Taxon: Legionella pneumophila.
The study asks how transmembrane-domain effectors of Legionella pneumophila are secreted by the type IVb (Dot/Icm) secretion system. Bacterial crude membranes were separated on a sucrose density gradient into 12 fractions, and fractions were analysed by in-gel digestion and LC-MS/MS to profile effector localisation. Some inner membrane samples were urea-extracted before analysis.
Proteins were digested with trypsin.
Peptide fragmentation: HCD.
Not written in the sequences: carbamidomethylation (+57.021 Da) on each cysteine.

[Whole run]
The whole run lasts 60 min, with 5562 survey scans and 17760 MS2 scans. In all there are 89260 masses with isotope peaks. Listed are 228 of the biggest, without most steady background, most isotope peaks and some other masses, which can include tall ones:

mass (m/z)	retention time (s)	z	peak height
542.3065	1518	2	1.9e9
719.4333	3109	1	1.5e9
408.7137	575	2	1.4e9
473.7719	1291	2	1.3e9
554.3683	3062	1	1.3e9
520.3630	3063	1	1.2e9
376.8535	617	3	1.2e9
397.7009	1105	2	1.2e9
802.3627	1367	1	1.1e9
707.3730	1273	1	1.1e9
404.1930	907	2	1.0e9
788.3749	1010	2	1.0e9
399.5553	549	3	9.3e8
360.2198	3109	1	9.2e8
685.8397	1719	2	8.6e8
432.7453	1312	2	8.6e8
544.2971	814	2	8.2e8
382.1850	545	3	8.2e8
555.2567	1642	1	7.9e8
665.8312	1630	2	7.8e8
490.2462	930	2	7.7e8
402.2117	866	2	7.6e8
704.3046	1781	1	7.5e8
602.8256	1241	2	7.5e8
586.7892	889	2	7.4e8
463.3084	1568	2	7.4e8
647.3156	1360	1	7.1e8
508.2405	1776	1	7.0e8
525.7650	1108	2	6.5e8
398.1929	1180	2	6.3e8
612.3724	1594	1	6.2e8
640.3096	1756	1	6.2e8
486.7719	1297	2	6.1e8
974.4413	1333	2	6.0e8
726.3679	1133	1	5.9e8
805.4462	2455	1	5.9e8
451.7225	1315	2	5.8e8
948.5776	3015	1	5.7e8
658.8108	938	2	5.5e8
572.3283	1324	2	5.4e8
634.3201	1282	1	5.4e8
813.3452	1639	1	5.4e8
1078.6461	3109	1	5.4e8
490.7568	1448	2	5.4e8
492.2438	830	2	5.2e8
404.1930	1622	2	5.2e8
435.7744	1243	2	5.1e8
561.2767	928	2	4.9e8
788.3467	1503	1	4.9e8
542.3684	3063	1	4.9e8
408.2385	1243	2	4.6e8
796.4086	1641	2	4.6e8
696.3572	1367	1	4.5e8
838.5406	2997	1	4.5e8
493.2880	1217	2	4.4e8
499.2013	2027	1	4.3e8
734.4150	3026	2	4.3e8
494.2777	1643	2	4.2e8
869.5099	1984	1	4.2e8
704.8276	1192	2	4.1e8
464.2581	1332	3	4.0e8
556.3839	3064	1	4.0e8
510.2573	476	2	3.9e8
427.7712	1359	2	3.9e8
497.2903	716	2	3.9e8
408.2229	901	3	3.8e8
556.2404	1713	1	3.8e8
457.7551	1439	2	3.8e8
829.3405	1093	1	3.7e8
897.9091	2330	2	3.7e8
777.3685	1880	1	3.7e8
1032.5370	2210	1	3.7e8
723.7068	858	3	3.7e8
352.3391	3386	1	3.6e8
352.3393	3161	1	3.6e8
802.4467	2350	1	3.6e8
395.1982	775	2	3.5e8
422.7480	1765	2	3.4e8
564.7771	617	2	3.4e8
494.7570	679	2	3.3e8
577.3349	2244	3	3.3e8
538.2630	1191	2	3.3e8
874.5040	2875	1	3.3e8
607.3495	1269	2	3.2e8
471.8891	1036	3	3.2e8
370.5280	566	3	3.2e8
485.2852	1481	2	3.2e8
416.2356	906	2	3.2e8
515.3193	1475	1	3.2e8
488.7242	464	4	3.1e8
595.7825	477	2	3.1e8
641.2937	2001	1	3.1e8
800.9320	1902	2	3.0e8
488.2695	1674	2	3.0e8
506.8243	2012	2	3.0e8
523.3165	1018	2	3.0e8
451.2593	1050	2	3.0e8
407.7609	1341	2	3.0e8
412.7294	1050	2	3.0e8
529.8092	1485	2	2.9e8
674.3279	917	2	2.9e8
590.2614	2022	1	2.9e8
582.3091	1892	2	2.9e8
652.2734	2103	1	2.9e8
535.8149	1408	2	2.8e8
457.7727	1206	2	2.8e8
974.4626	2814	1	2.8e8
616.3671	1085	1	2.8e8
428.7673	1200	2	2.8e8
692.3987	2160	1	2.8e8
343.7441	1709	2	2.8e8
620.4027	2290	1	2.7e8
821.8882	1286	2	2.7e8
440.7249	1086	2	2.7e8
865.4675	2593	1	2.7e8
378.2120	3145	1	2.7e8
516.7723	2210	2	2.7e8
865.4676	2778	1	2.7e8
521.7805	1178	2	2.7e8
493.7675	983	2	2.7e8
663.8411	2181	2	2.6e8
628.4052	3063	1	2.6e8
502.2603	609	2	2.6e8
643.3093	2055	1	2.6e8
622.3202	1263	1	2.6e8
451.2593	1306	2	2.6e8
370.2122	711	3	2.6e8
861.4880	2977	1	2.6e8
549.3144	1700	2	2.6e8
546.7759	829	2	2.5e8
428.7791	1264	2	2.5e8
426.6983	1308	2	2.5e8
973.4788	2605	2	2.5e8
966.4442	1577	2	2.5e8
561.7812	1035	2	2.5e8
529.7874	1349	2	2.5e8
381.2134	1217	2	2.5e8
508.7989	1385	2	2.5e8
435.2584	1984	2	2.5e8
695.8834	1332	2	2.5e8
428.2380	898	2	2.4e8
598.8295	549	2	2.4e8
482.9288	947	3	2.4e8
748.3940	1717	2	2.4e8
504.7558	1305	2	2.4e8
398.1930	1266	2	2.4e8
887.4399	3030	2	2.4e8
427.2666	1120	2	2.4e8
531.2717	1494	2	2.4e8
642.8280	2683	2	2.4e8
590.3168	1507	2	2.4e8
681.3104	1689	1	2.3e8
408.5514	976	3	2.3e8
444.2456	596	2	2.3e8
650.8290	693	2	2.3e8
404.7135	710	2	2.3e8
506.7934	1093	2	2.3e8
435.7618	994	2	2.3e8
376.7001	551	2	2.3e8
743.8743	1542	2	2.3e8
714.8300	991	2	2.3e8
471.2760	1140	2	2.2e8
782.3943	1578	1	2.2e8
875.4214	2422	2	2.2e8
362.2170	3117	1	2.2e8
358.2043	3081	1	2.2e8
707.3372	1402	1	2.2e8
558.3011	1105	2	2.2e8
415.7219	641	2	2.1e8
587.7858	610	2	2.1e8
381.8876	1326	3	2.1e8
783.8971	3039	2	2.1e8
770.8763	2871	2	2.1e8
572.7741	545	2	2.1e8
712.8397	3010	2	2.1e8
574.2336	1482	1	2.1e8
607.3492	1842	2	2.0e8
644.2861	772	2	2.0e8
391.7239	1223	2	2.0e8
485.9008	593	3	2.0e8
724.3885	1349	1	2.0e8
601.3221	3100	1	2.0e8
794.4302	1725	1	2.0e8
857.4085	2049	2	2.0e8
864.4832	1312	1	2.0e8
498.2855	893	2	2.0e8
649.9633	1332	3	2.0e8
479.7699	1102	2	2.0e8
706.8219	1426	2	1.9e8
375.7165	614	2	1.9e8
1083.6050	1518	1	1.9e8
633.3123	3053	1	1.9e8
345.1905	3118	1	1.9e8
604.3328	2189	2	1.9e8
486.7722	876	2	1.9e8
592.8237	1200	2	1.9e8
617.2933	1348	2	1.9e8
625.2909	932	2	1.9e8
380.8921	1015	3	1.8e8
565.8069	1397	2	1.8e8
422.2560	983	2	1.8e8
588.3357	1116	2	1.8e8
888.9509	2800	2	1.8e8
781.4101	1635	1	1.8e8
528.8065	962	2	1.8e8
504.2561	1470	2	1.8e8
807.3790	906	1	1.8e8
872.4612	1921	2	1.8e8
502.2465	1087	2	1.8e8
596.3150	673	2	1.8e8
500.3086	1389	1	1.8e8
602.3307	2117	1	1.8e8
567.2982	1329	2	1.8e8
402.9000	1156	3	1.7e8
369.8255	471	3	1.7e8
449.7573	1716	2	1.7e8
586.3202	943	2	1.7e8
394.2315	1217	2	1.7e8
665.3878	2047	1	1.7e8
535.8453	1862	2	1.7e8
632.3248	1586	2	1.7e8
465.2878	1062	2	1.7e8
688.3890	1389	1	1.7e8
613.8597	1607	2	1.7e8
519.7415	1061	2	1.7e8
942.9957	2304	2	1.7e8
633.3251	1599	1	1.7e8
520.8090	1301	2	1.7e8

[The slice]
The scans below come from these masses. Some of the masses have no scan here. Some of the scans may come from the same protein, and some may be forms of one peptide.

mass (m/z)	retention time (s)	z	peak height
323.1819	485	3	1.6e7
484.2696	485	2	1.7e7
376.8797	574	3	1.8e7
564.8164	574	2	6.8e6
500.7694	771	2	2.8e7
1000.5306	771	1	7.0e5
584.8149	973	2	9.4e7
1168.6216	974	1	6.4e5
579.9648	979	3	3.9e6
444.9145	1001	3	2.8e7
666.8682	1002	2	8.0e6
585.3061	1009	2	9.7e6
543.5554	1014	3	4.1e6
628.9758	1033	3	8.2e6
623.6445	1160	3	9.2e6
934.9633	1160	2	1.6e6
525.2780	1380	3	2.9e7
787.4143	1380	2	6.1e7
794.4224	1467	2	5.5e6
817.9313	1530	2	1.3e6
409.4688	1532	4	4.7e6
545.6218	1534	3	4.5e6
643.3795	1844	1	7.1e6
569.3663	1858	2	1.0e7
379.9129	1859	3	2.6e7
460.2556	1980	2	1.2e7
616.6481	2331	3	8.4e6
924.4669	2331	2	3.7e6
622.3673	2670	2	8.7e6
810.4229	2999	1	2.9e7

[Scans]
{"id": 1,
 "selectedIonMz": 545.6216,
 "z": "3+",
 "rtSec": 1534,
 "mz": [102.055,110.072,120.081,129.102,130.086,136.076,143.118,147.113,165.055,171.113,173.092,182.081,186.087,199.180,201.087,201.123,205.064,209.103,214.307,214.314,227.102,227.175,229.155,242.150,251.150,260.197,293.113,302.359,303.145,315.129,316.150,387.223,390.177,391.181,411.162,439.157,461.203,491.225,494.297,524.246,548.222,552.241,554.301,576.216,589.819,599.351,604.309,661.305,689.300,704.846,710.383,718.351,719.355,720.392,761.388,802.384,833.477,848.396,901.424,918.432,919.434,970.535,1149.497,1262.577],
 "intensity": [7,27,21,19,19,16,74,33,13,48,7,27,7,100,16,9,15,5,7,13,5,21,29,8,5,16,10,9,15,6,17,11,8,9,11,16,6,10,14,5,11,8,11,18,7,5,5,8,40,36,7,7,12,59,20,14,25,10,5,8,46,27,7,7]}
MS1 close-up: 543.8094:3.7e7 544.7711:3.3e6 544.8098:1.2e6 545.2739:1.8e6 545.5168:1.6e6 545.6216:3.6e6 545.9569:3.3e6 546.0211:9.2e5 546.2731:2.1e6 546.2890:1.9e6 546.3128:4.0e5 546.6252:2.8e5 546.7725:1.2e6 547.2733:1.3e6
Best hit: IIDDAHHLPESFIK
Certainty: very strong, 99%
Competing matches: nothing close
Protein: SPOR domain-containing protein (JBJ86_05245, A0AAN5PEV8)
Assigned peaks:
102.055,imm(E)
110.072,imm(H)
120.081,imm(F)
129.102,y1-H2O
130.086,y1-NH3
147.113,y1
199.180,a2
209.103,AH internal
227.102,PE internal
227.175,b2
251.150,HL internal
260.197,y2
439.157,DDAH internal
461.203,PESF internal
494.297,y4
554.301,y9(2+)
589.819,y10(2+)
704.846,y12(2+)
720.392,y6
761.388,y13(2+)
802.384,b7
833.477,y7
970.535,y8

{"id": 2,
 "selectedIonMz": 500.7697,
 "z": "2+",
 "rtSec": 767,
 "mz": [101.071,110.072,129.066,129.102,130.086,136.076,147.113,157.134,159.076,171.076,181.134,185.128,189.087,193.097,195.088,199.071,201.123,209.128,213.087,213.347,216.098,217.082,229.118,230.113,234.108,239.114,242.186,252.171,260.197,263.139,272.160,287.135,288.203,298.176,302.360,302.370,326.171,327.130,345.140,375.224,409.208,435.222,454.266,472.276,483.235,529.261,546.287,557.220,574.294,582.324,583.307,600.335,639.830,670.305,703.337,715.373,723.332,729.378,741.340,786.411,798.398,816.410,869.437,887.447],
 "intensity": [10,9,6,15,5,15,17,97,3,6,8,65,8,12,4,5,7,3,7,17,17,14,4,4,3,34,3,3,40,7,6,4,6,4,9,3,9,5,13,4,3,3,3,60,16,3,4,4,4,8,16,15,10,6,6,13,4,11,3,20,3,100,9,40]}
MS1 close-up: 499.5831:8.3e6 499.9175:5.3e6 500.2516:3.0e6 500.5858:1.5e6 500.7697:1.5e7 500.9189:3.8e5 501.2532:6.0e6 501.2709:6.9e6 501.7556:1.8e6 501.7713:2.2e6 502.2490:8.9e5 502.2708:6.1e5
Best hit: LASEQPDIK
Certainty: very strong, 99%
Competing matches: nothing close
Protein: SPOR domain-containing protein (JBJ86_05245, A0AAN5PEV8)
Assigned peaks:
101.071,imm(Q)
129.102,y1-H2O
130.086,y1-NH3
147.113,y1
157.134,a2
159.076,AS internal
185.128,b2
189.087,SE-CO internal
199.071,SE-H2O internal
201.123,DI-CO internal
213.087,PD internal
217.082,SE internal
229.118,DI internal
242.186,y2-H2O
260.197,y2
272.160,b3
326.171,PDI internal
327.130,SEQ-H2O internal
345.140,SEQ internal
375.224,y3
435.222,y8-H2O(2+)
454.266,y4-H2O
472.276,y4
529.261,b5
582.324,y5-H2O
583.307,y5-NH3
600.335,y5
723.332,b7-H2O
729.378,y6
741.340,b7
798.398,y7-H2O
816.410,y7
869.437,y8-H2O
887.447,y8

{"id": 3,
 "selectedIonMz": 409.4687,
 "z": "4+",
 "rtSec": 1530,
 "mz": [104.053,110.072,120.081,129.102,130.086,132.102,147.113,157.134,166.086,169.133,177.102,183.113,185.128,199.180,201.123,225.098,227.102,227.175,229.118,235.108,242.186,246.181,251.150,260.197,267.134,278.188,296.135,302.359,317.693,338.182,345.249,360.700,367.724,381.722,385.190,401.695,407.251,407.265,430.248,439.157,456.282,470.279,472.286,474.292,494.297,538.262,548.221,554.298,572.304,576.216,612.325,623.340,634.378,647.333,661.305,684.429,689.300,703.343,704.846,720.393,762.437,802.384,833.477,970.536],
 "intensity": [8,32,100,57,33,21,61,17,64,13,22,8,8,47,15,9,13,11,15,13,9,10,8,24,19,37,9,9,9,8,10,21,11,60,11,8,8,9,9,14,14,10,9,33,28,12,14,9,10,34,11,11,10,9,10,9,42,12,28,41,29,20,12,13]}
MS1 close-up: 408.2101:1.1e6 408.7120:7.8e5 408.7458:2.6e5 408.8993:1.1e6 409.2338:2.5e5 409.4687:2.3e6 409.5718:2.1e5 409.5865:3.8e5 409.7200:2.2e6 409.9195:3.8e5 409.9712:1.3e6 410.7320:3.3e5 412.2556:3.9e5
Same neutral mass as scan 1, at another charge and at about the same time. Recurring here: that scan's y1, y2, y4, y6, y7, y8, y9(2+) and y12(2+).
Best hit: IIDDAHHLPESFIK
Certainty: very strong, 99%
Competing matches: nothing close
Protein: SPOR domain-containing protein (JBJ86_05245, A0AAN5PEV8)
Assigned peaks:
110.072,imm(H)
120.081,imm(F)
129.102,y1-H2O
130.086,y1-NH3
147.113,y1
199.180,a2
201.123,ID-CO internal
227.102,PE internal
227.175,b2
229.118,ID internal
235.108,SF internal
242.186,y2-H2O
251.150,HL internal
260.197,y2
338.182,b9(3+)
360.700,y6(2+)
401.695,b7(2+)
407.265,y3
439.157,DDAH internal
494.297,y4
554.298,y9(2+)
623.340,y5
647.333,y11(2+)
704.846,y12(2+)
720.393,y6
802.384,b7
833.477,y7
970.536,y8

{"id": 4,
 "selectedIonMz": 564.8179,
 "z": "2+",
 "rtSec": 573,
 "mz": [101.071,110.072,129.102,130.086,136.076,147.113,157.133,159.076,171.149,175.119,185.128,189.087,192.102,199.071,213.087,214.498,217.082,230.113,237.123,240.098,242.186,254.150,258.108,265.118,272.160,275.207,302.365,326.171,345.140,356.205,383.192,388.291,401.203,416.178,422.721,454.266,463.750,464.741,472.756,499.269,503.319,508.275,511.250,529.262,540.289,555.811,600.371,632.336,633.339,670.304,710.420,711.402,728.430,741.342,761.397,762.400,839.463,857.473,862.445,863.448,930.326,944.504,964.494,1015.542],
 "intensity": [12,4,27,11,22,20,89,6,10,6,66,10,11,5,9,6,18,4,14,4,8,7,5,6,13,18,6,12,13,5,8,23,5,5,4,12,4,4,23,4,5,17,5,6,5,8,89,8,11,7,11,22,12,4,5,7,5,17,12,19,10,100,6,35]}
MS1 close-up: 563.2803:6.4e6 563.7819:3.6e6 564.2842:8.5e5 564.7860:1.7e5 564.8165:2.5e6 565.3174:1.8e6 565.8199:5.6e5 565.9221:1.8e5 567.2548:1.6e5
Relative to scan 2, the neutral mass is about 128.10 Da heavier. Shared peaks include that scan's b2, b3, b5, b7 and y1. Moved by the same mass: that scan's y2 to 388.291 (y3 here), y3 to 503.319 (y4 here), y4 to 600.371 (y5 here), y5 to 728.430 (y6 here), y6 to 857.473 (y7 here).
Best hit: LASEQPDIKK
Certainty: very strong, 99%
Competing matches: nothing close
Protein: SPOR domain-containing protein (JBJ86_05245, A0AAN5PEV8)
Assigned peaks:
101.071,imm(Q)
129.102,y1-H2O
130.086,y1-NH3
147.113,y1
157.133,a2
159.076,AS internal
185.128,b2
189.087,SE-CO internal
199.071,SE-H2O internal
213.087,PD internal
217.082,SE internal
230.113,EQ-CO internal
240.098,EQ-H2O internal
242.186,IK internal
254.150,b3-H2O
258.108,EQ internal
272.160,b3
275.207,y2
326.171,PDI internal
345.140,SEQ internal
356.205,y6-NH3(2+)
383.192,b4-H2O
388.291,y3
401.203,b4
416.178,ASEQ internal
454.266,PDIK internal
463.750,y8-H2O(2+)
472.756,y8(2+)
499.269,y9-H2O(2+)
503.319,y4
508.275,y9(2+)
511.250,b5-H2O
529.262,b5
555.811,p-H2O(2+)
600.371,y5
710.420,y6-H2O
711.402,y6-NH3
728.430,y6
741.342,b7
839.463,y7-H2O
857.473,y7
944.504,y8
1015.542,y9

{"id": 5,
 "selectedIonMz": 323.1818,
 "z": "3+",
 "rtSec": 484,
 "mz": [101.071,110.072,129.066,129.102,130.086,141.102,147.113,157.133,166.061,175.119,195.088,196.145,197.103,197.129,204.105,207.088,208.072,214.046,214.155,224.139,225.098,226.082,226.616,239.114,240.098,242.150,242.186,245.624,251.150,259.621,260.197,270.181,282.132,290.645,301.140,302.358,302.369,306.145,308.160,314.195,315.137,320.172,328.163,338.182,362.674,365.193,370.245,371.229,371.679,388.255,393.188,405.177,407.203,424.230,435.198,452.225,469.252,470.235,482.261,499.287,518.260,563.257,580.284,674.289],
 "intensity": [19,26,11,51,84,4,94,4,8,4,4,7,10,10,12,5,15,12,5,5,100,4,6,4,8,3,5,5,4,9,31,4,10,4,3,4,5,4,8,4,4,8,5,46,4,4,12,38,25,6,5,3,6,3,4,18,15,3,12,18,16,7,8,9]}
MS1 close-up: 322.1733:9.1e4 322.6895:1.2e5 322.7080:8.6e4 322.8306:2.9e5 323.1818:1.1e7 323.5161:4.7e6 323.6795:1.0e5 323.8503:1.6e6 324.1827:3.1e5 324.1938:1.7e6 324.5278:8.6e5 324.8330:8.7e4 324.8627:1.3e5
Best hit: SHLNQQIK
Certainty: very strong, 99%
Competing matches: nothing close
Protein: SPOR domain-containing protein (JBJ86_05245, A0AAN5PEV8)
Assigned peaks:
101.071,imm(Q)
110.072,imm(H)
129.102,y1-H2O
130.086,y1-NH3
147.113,y1
197.103,a2
207.088,b2-H2O
214.155,QI-CO internal
225.098,b2
226.616,b4(2+)
242.150,QI internal
242.186,y2-H2O
251.150,HL internal
260.197,y2
282.132,b5-NH3(2+)
290.645,b5(2+)
320.172,b3-H2O
338.182,b3
365.193,HLN internal
370.245,y3-H2O
371.229,y3-NH3
388.255,y3
424.230,a4
435.198,b4-NH3
452.225,b4
499.287,y4-NH3
563.257,b5-NH3
580.284,b5

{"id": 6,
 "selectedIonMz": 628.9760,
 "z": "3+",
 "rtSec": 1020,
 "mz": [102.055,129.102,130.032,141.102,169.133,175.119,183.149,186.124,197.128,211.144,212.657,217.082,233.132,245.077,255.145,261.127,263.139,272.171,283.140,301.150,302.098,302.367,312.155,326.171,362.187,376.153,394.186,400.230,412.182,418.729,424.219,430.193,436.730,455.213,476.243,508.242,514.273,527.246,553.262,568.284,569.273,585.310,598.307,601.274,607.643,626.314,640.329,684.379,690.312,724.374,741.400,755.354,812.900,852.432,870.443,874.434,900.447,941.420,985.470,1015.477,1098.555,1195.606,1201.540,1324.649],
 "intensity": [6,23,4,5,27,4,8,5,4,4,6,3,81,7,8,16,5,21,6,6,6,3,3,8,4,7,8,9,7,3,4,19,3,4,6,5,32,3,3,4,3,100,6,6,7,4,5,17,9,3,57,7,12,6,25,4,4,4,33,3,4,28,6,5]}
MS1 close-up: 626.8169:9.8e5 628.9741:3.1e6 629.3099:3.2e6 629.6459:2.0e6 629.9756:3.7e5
Best hit: M[+15.9949]IDGKEPLDEGVANQPR
Certainty: very strong, 99%
Competing matches: nothing close
Protein: SPOR domain-containing protein (JBJ86_05245, A0AAN5PEV8)
Assigned peaks:
102.055,imm(E)
175.119,y1
183.149,PL-CO internal
186.124,GK internal
197.128,b2-CH4SO
211.144,PL internal
217.082,DE-CO internal
233.132,a2
245.077,DE internal
255.145,y2-NH3
261.127,b2
272.171,y2
301.150,DGK internal
302.098,DEG internal
312.155,b3-CH4SO
326.171,PLD internal
376.153,b3
394.186,b7(2+)
400.230,y3
430.193,DGKE internal
455.213,EPLD internal
508.242,b9(2+)
514.273,y4
568.284,y5-NH3
585.310,y5
598.307,y11(2+)
601.274,b11(2+)
607.643,p-CH4SO(3+)
626.314,b6-CH4SO
684.379,y6
690.312,b6
724.374,y7-NH3
741.400,y7
812.900,y15(2+)
852.432,y8-H2O
870.443,y8
900.447,b8
985.470,y9
1015.477,b9
1098.555,y10
1195.606,y11
1201.540,b11
1324.649,y12

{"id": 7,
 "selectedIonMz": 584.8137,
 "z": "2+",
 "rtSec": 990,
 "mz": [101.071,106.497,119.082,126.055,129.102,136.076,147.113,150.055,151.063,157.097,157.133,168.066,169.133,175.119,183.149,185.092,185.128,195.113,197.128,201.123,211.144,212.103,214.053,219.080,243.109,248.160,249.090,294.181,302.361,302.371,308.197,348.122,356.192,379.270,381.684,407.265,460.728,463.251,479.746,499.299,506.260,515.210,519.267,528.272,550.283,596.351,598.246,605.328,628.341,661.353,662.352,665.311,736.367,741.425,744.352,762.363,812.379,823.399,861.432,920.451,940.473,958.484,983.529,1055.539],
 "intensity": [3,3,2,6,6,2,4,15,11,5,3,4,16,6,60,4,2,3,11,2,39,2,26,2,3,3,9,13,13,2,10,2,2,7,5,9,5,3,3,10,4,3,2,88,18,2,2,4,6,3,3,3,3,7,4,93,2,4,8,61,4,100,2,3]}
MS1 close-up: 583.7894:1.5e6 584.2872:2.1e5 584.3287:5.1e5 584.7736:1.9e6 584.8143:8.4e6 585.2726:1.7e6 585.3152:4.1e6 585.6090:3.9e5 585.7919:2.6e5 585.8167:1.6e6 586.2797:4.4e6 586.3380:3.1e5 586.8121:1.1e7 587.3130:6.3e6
Best hit: LPPVPDSSQTK
Certainty: very strong, 99%
Competing matches: nothing close
Protein: SPOR domain-containing protein (JBJ86_05245, A0AAN5PEV8)
Assigned peaks:
101.071,imm(Q)
129.102,y1-H2O
147.113,y1
169.133,PV-CO internal
183.149,a2
195.113,PP internal
197.128,PV internal
211.144,b2
248.160,y2
294.181,PPV internal
308.197,b3
379.270,a4
381.684,y7(2+)
407.265,b4
463.251,y4
479.746,y9(2+)
506.260,PPVPD internal
515.210,PDSSQ internal
519.267,y10-H2O(2+)
528.272,y10(2+)
550.283,y5
665.311,y6
744.352,y7-H2O
762.363,y7
861.432,y8
940.473,y9-H2O
958.484,y9
1055.539,y10

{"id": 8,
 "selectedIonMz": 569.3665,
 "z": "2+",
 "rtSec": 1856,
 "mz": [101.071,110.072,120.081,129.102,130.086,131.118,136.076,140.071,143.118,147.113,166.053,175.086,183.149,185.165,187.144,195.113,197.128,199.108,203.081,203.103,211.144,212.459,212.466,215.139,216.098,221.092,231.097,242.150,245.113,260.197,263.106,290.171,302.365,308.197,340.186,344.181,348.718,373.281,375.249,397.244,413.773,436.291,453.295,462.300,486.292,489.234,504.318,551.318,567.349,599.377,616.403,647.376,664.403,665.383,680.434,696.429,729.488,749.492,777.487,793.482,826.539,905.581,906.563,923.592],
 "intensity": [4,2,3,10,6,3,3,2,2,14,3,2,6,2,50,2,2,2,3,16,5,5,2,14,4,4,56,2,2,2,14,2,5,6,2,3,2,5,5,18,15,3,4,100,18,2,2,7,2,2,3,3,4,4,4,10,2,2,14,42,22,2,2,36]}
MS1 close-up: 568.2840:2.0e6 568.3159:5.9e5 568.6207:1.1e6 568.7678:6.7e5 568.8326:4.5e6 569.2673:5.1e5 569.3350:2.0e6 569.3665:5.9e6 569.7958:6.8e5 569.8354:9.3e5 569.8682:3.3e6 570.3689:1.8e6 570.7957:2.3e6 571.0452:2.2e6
Best hit: TLPPIKDLIK
Certainty: very strong, 99%
Competing matches: nothing close
Protein: SPOR domain-containing protein (JBJ86_05245, A0AAN5PEV8)
Assigned peaks:
129.102,y1-H2O
130.086,y1-NH3
147.113,y1
183.149,LP-CO internal
187.144,a2
195.113,PP internal
197.128,b2-H2O
211.144,LP internal
215.139,b2
260.197,y2
308.197,LPP internal
373.281,y3
413.773,y7(2+)
436.291,PPIK internal
453.295,y8-H2O(2+)
462.300,y8(2+)
504.318,b5-H2O
551.318,PPIKD internal
567.349,PIKDL internal
599.377,y5-NH3
616.403,y5
664.403,PPIKDL internal
680.434,PIKDLI internal
729.488,y6
826.539,y7
905.581,y8-H2O
906.563,y8-NH3
923.592,y8

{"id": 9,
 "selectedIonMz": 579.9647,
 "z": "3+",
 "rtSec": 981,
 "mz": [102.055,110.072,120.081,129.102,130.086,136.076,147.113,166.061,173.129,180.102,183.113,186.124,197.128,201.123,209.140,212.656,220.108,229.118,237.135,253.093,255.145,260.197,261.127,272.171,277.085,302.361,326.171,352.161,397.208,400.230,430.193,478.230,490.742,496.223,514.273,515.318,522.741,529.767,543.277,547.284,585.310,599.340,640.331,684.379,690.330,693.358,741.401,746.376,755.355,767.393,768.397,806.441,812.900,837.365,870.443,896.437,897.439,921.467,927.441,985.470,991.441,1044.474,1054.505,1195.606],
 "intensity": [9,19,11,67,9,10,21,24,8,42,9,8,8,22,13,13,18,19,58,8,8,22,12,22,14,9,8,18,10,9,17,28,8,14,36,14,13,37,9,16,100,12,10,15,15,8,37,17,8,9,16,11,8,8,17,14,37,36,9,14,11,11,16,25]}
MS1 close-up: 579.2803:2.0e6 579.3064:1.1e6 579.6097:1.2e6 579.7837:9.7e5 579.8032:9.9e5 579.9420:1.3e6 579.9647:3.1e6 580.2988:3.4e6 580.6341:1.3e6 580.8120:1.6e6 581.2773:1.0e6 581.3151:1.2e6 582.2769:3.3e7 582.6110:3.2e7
Compared with scan 6, the neutral mass is about 147.03 Da lighter. The peaks in common include scan 6's y4, y5, y6, y7, y8, y9, y11 and y15(2+). Moved by the same mass: scan 6's b3 to 229.118 (b2 here), b6 to 543.277 (b5 here), b11 to 1054.505 (b10 here).
Best hit: IDGKEPLDEGVANQPR
Certainty: very strong, 99%
Competing matches: nothing close
Protein: SPOR domain-containing protein (JBJ86_05245, A0AAN5PEV8)
Assigned peaks:
102.055,imm(E)
201.123,a2
229.118,b2
255.145,y2-NH3
272.171,y2
326.171,PLD internal
397.208,b4-NH3
400.230,y3
430.193,DGKE internal
514.273,y4
543.277,b5
585.310,y5
640.331,b6
684.379,y6
741.401,y7
746.376,y14-H2O(2+)
812.900,y15(2+)
870.443,y8
985.470,y9
1054.505,b10
1195.606,y11

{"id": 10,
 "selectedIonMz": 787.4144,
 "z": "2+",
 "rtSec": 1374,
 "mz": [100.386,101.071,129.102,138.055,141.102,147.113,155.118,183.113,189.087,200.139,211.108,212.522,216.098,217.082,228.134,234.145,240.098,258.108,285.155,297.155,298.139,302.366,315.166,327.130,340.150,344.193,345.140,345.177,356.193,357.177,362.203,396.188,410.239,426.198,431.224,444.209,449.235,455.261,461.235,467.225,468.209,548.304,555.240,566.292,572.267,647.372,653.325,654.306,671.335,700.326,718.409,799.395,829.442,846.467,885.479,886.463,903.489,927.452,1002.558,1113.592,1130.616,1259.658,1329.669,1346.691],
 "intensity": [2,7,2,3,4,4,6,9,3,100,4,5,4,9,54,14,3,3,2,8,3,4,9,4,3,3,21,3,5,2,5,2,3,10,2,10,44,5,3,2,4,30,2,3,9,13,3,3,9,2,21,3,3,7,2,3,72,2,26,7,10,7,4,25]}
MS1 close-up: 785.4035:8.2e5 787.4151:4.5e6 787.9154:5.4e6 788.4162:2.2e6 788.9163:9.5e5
Best hit: NISEQVGQAVVSQSK
Certainty: very strong, 99%
Competing matches: nothing close
Protein: SPOR domain-containing protein (JBJ86_05245, A0AAN5PEV8)
Assigned peaks:
101.071,imm(Q)
129.102,y1-H2O
147.113,y1
189.087,SE-CO internal
200.139,a2
211.108,b2-NH3
216.098,SQ internal
217.082,SE internal
228.134,b2
234.145,y2
240.098,EQ-H2O internal
258.108,EQ internal
285.155,QVG internal
297.155,b3-H2O
298.139,b3-NH3
315.166,b3
327.130,SEQ-H2O internal
344.193,y3-H2O
345.140,SEQ internal
345.177,y3-NH3
356.193,VGQA internal
357.177,EQV internal
362.203,y3
426.198,b4-H2O
431.224,y4-H2O
444.209,b4
449.235,y4
548.304,y5
555.240,b5-NH3
572.267,b5
647.372,y6
653.325,b6-H2O
654.306,b6-NH3
671.335,b6
718.409,y7
829.442,y8-NH3
846.467,y8
885.479,y9-H2O
886.463,y9-NH3
903.489,y9
927.452,b9
1002.558,y10
1113.592,y11-NH3
1130.616,y11
1259.658,y12
1329.669,y13-NH3
1346.691,y13

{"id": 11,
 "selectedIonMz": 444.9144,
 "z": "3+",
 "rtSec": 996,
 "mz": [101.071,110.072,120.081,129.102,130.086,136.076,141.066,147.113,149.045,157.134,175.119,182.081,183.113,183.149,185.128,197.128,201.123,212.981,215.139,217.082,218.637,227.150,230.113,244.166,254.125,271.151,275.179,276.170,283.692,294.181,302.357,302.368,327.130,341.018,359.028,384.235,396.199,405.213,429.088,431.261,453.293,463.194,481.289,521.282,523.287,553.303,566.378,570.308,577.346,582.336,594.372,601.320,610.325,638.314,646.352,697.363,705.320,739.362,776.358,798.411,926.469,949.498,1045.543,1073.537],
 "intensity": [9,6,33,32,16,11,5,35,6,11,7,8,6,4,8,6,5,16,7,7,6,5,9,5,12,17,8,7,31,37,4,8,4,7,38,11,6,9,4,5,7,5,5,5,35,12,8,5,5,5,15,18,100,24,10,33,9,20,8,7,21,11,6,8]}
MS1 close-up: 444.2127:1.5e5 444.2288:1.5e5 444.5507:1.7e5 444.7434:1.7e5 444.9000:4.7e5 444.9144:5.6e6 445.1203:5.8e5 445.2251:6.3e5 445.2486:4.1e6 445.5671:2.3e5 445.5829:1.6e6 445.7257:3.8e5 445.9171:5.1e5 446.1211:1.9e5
Best hit: INRPLTDTQFK
Certainty: very strong, 99%
Competing matches: nothing close
Protein: SPOR domain-containing protein (JBJ86_05245, A0AAN5PEV8)
Assigned peaks:
101.071,imm(Q)
120.081,imm(F)
129.102,y1-H2O
130.086,y1-NH3
147.113,y1
197.128,LT-H2O internal
215.139,LT internal
217.082,TD internal
230.113,TQ internal
271.151,NR internal
276.170,y2-H2O
294.181,y2
384.235,b3
405.213,y3-NH3
453.293,a4
481.289,b4
523.287,y4
553.303,y9(2+)
566.378,a5
577.346,b5-NH3
594.372,b5
601.320,y10-H2O(2+)
610.325,y10(2+)
638.314,y5
739.362,y6
949.498,y8

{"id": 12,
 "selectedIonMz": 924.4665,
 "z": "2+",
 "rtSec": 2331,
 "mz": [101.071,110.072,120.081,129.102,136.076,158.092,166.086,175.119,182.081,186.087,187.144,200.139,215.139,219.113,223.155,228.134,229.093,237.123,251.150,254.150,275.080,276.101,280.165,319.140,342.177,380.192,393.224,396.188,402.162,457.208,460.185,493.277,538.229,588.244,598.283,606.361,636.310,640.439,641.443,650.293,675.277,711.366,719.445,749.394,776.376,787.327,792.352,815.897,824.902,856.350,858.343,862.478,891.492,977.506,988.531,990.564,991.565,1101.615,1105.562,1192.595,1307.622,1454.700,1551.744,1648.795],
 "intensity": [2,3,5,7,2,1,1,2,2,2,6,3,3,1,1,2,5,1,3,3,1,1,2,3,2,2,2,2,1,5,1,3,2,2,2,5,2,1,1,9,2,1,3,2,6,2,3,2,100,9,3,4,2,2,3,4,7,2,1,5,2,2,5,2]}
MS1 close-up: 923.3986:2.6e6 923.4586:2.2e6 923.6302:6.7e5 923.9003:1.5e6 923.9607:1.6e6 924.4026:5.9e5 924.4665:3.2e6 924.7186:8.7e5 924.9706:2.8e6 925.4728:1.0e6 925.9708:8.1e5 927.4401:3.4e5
Best hit: AKPPFDSQDIINEFAR
Certainty: very strong, 99%
Competing matches: nothing close
Protein: SPOR domain-containing protein (JBJ86_05245, A0AAN5PEV8)
Assigned peaks:
101.071,imm(Q)
120.081,imm(F)
158.092,y1-NH3
175.119,y1
200.139,b2
219.113,FA internal
228.134,IN internal
280.165,b3-NH3
393.224,y3
457.208,PPFD internal
636.310,y5
749.394,y6
776.376,y13(2+)
815.897,y14-H2O(2+)
824.902,y14(2+)
862.478,y7
977.506,y8
1105.562,y9
1192.595,y10
1307.622,y11
1454.700,y12
1551.744,y13
1648.795,y14

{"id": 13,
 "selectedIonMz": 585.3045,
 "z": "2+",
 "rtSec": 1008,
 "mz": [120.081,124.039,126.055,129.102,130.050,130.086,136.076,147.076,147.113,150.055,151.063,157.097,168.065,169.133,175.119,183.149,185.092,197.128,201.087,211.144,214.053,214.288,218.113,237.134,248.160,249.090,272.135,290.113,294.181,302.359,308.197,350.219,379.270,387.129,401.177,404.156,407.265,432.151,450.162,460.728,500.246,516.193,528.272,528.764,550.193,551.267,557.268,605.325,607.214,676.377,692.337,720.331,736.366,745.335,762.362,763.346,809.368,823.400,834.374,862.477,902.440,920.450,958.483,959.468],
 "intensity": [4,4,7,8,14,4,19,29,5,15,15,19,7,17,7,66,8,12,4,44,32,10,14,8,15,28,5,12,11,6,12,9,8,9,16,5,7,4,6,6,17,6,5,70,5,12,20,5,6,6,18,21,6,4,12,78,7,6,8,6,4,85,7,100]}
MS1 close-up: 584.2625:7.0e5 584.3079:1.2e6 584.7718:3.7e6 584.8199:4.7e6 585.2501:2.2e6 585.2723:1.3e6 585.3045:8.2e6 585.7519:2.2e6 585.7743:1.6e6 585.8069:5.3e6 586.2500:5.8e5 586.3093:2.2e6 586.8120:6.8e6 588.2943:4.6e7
Against scan 7, this peptide measures about 0.98 Da heavier. The peaks in common include that scan's b2, b3, b4, y1 and y2. Moved by the same mass, divided by the ion's charge: that scan's y5 to 551.267, y7 to 763.346, y9 to 959.468, y10(2+) to 528.764.
Best hit: LPPVPDSSQ[+0.9840]TK
Certainty: strong, 95%
Competing matches: nothing close
Protein: SPOR domain-containing protein (JBJ86_05245, A0AAN5PEV8)
Assigned peaks:
129.102,y1-H2O
130.086,y1-NH3
147.113,y1
183.149,a2
211.144,b2
248.160,y2
294.181,PPV internal
308.197,b3
379.270,a4
407.265,b4
516.193,PDSSQ[+0.9840] internal
528.764,y10(2+)
551.267,y5
745.335,y7-H2O
763.346,y7
959.468,y9

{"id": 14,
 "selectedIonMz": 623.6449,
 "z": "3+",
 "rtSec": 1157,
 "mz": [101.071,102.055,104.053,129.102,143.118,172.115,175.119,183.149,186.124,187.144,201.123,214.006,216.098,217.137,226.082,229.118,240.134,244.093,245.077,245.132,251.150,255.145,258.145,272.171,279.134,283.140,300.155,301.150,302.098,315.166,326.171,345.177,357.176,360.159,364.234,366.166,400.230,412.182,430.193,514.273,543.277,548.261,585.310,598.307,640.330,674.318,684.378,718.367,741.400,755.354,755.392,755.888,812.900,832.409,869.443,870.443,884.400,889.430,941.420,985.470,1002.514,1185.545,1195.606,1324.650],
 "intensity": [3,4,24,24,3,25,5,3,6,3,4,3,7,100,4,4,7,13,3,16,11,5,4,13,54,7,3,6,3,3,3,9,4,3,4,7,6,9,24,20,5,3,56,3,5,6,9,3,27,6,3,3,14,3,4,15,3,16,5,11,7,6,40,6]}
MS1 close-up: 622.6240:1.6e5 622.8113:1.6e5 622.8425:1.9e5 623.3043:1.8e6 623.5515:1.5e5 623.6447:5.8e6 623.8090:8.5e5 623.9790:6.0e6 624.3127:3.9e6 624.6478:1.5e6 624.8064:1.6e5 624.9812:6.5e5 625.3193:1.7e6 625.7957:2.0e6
Compared with scan 6, this peptide measures about 15.99 Da lighter. Recurring here: scan 6's y6, y7, y8, y9, y11, y11(2+), y12 and y15(2+). Shifted by that mass: that scan's b2 to 245.132, b3 to 360.159, b6 to 674.318, b11 to 1185.545.
Best hit: MIDGKEPLDEGVANQPR
Certainty: very strong, 99%
Competing matches: nothing close
Protein: SPOR domain-containing protein (JBJ86_05245, A0AAN5PEV8)
Assigned peaks:
101.071,imm(Q)
102.055,imm(E)
104.053,imm(M)
175.119,y1
186.124,GK internal
201.123,ID-CO internal
217.137,a2
229.118,ID internal
240.134,KE-H2O internal
245.077,DE internal
245.132,b2
255.145,y2-NH3
258.145,KE internal
272.171,y2
301.150,DGK internal
302.098,DEG internal
315.166,GKE internal
326.171,PLD internal
357.176,EGVA internal
360.159,b3
400.230,y3
430.193,DGKE internal
514.273,y4
585.310,y5
598.307,y11(2+)
674.318,b6
684.378,y6
718.367,y13-NH3(2+)
741.400,y7
755.392,y14(2+)
755.888,y14(2+) 13C
812.900,y15(2+)
869.443,y16(2+)
870.443,y8
985.470,y9
1185.545,b11
1195.606,y11
1324.650,y12

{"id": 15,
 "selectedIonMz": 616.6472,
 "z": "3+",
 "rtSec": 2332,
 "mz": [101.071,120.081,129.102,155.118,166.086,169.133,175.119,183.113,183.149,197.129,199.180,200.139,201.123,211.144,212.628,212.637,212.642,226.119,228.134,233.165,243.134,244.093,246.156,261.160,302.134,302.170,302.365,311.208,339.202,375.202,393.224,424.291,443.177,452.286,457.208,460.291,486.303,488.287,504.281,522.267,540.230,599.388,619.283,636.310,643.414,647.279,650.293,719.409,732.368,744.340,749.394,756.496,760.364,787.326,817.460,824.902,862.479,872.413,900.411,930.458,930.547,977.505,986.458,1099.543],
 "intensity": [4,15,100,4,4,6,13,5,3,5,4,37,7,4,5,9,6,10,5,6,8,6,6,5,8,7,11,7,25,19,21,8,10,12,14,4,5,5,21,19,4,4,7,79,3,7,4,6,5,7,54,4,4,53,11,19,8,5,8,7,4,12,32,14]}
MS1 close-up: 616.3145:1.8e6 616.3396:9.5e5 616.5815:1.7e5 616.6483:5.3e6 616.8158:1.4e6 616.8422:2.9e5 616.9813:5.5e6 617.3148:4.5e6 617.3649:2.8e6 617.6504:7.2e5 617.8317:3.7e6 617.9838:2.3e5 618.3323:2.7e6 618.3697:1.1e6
Same neutral mass as scan 12, in a different charge state and at about the same time. Shared peaks include that scan's b2, y1, y3, y5, y6, y7, y8 and y14(2+).
Best hit: AKPPFDSQDIINEFAR
Certainty: very strong, 99%
Competing matches: nothing close
Protein: SPOR domain-containing protein (JBJ86_05245, A0AAN5PEV8)
Assigned peaks:
101.071,imm(Q)
120.081,imm(F)
175.119,y1
183.113,b2-NH3
200.139,b2
228.134,IN internal
244.093,QD internal
246.156,y2
375.202,y6(2+)
393.224,y3
457.208,PPFD internal
522.267,y4
619.283,y5-NH3
636.310,y5
732.368,y6-NH3
749.394,y6
824.902,y14(2+)
862.479,y7
977.505,y8
986.458,b9
1099.543,b10

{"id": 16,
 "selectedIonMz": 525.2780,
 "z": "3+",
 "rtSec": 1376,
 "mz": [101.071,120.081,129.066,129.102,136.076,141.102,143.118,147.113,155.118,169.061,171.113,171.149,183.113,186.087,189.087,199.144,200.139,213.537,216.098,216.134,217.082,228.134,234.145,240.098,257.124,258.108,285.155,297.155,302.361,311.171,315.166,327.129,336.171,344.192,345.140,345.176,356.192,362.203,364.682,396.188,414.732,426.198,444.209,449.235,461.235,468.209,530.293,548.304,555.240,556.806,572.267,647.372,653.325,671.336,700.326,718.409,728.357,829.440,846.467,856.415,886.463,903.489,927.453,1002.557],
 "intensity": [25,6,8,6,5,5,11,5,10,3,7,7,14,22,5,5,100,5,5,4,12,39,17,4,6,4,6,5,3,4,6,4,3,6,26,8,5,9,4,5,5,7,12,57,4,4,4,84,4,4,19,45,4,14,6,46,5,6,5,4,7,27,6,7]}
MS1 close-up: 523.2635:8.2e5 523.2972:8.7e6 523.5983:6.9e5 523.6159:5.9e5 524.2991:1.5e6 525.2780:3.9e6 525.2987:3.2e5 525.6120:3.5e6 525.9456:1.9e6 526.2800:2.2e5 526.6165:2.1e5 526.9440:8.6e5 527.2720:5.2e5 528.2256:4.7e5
The same neutral mass as scan 10, in a different charge state and at about the same time. Shared peaks include scan 10's y3, y4, y5, y6, y7, y8, y9 and y10.
Best hit: NISEQVGQAVVSQSK
Certainty: very strong, 99%
Competing matches: nothing close
Protein: SPOR domain-containing protein (JBJ86_05245, A0AAN5PEV8)
Assigned peaks:
101.071,imm(Q)
129.102,y1-H2O
143.118,AV-CO internal
147.113,y1
171.113,AV internal
171.149,VV-CO internal
186.087,GQ internal
189.087,SE-CO internal
199.144,VV internal
200.139,a2
216.098,SQ internal
216.134,y2-H2O
217.082,SE internal
228.134,b2
234.145,y2
240.098,EQ-H2O internal
257.124,GQA internal
258.108,EQ internal
285.155,QVG internal
297.155,b3-H2O
315.166,b3
327.129,SEQ-H2O internal
344.192,y3-H2O
345.140,SEQ internal
345.176,y3-NH3
356.192,VGQA internal
362.203,y3
414.732,y8-H2O(2+)
426.198,b4-H2O
444.209,b4
449.235,y4
530.293,y5-H2O
548.304,y5
555.240,b5-NH3
556.806,y11-H2O(2+)
572.267,b5
647.372,y6
653.325,b6-H2O
671.336,b6
718.409,y7
728.357,b7
829.440,y8-NH3
846.467,y8
856.415,b8
886.463,y9-NH3
903.489,y9
927.453,b9
1002.557,y10

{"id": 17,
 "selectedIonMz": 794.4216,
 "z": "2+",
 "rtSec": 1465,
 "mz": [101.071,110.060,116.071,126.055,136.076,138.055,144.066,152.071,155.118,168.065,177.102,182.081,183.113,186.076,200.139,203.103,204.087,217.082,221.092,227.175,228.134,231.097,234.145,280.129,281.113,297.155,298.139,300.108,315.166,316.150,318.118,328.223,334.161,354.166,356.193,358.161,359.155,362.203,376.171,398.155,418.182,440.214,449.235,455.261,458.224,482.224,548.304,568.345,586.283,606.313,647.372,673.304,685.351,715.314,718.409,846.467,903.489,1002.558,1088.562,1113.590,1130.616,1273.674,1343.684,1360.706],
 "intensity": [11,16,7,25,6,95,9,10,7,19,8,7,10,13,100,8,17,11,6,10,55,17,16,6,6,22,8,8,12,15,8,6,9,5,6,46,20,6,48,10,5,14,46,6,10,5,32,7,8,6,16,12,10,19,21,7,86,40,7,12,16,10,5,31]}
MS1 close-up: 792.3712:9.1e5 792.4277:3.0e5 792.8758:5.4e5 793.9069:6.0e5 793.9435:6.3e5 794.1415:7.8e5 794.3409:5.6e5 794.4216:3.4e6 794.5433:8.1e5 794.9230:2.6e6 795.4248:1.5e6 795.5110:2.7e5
Compared with scan 10, this peptide measures about 14.01 Da heavier. Shared peaks include that scan's y4, y5, y6, y7, y8, y9, y10 and y11. Moved by the same mass: that scan's b4 to 458.224, b5 to 586.283, b6 to 685.351, y12 to 1273.674, y13 to 1360.706.
Best hit: NISE[+14.0157]QVGQAVVSQSK
Certainty: strong, 90%
Competing matches: nothing close
Protein: SPOR domain-containing protein (JBJ86_05245, A0AAN5PEV8)
Assigned peaks:
101.071,imm(Q)
200.139,a2
203.103,SE[+14.0157]-CO internal
228.134,b2
231.097,SE[+14.0157] internal
234.145,y2
297.155,b3-H2O
298.139,b3-NH3
315.166,b3
356.193,VGQA internal
359.155,SE[+14.0157]Q internal
362.203,y3
440.214,b4-H2O
449.235,y4
458.224,b4
548.304,y5
586.283,b5
647.372,y6
685.351,b6
718.409,y7
846.467,y8
903.489,y9
1002.558,y10
1113.590,y11-NH3
1130.616,y11
1273.674,y12
1343.684,y13-NH3
1360.706,y13

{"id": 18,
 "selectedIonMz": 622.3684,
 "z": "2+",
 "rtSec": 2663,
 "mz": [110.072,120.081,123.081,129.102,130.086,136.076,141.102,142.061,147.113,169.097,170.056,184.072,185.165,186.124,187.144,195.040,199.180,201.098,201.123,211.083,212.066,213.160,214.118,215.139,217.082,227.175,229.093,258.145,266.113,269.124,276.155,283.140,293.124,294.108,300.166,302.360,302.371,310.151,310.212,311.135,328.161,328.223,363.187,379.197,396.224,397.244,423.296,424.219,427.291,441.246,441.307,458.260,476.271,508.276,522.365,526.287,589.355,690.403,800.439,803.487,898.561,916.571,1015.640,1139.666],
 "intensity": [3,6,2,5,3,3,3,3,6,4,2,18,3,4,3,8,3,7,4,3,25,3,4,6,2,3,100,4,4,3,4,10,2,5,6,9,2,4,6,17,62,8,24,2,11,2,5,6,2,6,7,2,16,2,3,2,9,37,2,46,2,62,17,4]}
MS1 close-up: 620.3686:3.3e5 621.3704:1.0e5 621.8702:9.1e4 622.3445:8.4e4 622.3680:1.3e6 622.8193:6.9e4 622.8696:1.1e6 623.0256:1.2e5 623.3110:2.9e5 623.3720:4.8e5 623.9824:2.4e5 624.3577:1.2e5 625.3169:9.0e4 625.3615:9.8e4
Best hit: NNVLITILSEK
Certainty: very strong, 99%
Competing matches: nothing close
Protein: SPOR domain-containing protein (JBJ86_05245, A0AAN5PEV8)
Assigned peaks:
129.102,y1-H2O
130.086,y1-NH3
147.113,y1
185.165,VL-CO internal
186.124,NV-CO internal
187.144,IT-CO internal
199.180,LI-CO internal
201.098,a2
201.123,LS internal
211.083,b2-H2O
212.066,b2-NH3
213.160,VL internal
214.118,NV internal
215.139,IT internal
217.082,SE internal
227.175,LI internal
229.093,b2
258.145,y2-H2O
276.155,y2
300.166,a3
310.151,b3-H2O
310.212,LIT-H2O internal
311.135,b3-NH3
328.161,b3
328.223,LIT internal
363.187,y3
424.219,b4-NH3
427.291,VLIT internal
441.246,b4
441.307,LITI internal
458.260,y4-H2O
476.271,y4
589.355,y5
690.403,y6
803.487,y7
898.561,y8-H2O
916.571,y8
1015.640,y9

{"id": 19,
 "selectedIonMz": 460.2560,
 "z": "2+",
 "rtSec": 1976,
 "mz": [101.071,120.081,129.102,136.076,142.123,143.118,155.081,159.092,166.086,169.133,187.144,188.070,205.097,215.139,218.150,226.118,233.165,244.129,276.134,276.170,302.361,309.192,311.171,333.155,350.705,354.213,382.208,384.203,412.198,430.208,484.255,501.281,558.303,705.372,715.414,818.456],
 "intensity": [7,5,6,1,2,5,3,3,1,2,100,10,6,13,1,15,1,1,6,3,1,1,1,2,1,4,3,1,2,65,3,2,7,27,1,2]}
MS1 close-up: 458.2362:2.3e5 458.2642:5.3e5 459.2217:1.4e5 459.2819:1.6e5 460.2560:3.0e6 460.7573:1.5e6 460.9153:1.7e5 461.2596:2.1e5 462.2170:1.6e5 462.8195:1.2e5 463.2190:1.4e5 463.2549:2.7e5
Best hit: TLFKPGAW
Certainty: very strong, 99%
Competing matches: nothing close
Protein: SPOR domain-containing protein (JBJ86_05245, A0AAN5PEV8)
Assigned peaks:
120.081,imm(F)
155.081,PG internal
159.092,imm(W)
187.144,a2
205.097,y1
215.139,b2
226.118,PGA internal
276.134,y2
276.170,FK internal
333.155,y3
354.213,KPGA internal
412.198,y4-H2O
430.208,y4
558.303,y5
705.372,y6
715.414,b7
818.456,y7

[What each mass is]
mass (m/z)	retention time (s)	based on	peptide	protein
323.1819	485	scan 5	SHLNQQIK	SPOR domain-containing protein (A0AAN5PEV8)
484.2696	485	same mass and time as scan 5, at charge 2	SHLNQQIK	SPOR domain-containing protein (A0AAN5PEV8)
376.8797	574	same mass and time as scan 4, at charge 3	LASEQPDIKK	SPOR domain-containing protein (A0AAN5PEV8)
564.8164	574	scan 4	LASEQPDIKK	SPOR domain-containing protein (A0AAN5PEV8)
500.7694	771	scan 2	LASEQPDIK	SPOR domain-containing protein (A0AAN5PEV8)
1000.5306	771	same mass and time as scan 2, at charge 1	LASEQPDIK	SPOR domain-containing protein (A0AAN5PEV8)
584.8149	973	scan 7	LPPVPDSSQTK	SPOR domain-containing protein (A0AAN5PEV8)
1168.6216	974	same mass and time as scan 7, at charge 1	LPPVPDSSQTK	SPOR domain-containing protein (A0AAN5PEV8)
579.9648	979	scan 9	IDGKEPLDEGVANQPR	SPOR domain-containing protein (A0AAN5PEV8)
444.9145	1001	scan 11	INRPLTDTQFK	SPOR domain-containing protein (A0AAN5PEV8)
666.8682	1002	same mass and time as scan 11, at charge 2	INRPLTDTQFK	SPOR domain-containing protein (A0AAN5PEV8)
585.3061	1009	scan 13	LPPVPDSSQ[+0.9840]TK	SPOR domain-containing protein (A0AAN5PEV8)
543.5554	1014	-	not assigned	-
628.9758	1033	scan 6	M[+15.9949]IDGKEPLDEGVANQPR	SPOR domain-containing protein (A0AAN5PEV8)
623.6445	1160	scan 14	MIDGKEPLDEGVANQPR	SPOR domain-containing protein (A0AAN5PEV8)
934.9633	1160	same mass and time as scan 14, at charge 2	MIDGKEPLDEGVANQPR	SPOR domain-containing protein (A0AAN5PEV8)
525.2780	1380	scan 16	NISEQVGQAVVSQSK	SPOR domain-containing protein (A0AAN5PEV8)
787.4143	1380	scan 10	NISEQVGQAVVSQSK	SPOR domain-containing protein (A0AAN5PEV8)
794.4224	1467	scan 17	NISE[+14.0157]QVGQAVVSQSK	SPOR domain-containing protein (A0AAN5PEV8)
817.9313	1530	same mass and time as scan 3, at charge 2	IIDDAHHLPESFIK	SPOR domain-containing protein (A0AAN5PEV8)
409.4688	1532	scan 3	IIDDAHHLPESFIK	SPOR domain-containing protein (A0AAN5PEV8)
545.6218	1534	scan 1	IIDDAHHLPESFIK	SPOR domain-containing protein (A0AAN5PEV8)
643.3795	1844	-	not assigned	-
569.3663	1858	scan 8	TLPPIKDLIK	SPOR domain-containing protein (A0AAN5PEV8)
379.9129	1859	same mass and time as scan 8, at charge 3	TLPPIKDLIK	SPOR domain-containing protein (A0AAN5PEV8)
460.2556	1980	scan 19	TLFKPGAW	SPOR domain-containing protein (A0AAN5PEV8)
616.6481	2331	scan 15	AKPPFDSQDIINEFAR	SPOR domain-containing protein (A0AAN5PEV8)
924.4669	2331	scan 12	AKPPFDSQDIINEFAR	SPOR domain-containing protein (A0AAN5PEV8)
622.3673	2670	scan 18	NNVLITILSEK	SPOR domain-containing protein (A0AAN5PEV8)
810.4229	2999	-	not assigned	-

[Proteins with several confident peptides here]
- Scans 1, 2, 3, 4, 5, 6, 7, 8, 9, 10, 11, 12, 13, 14, 15, 16, 17, 18 and 19: 13 peptides of SPOR domain-containing protein (JBJ86_05245, A0AAN5PEV8). These scans cover residues 1-25, 39-49, 62-69, 75-90, 118-131, 199-209, 286-295 and 362-397 of its 483 residues.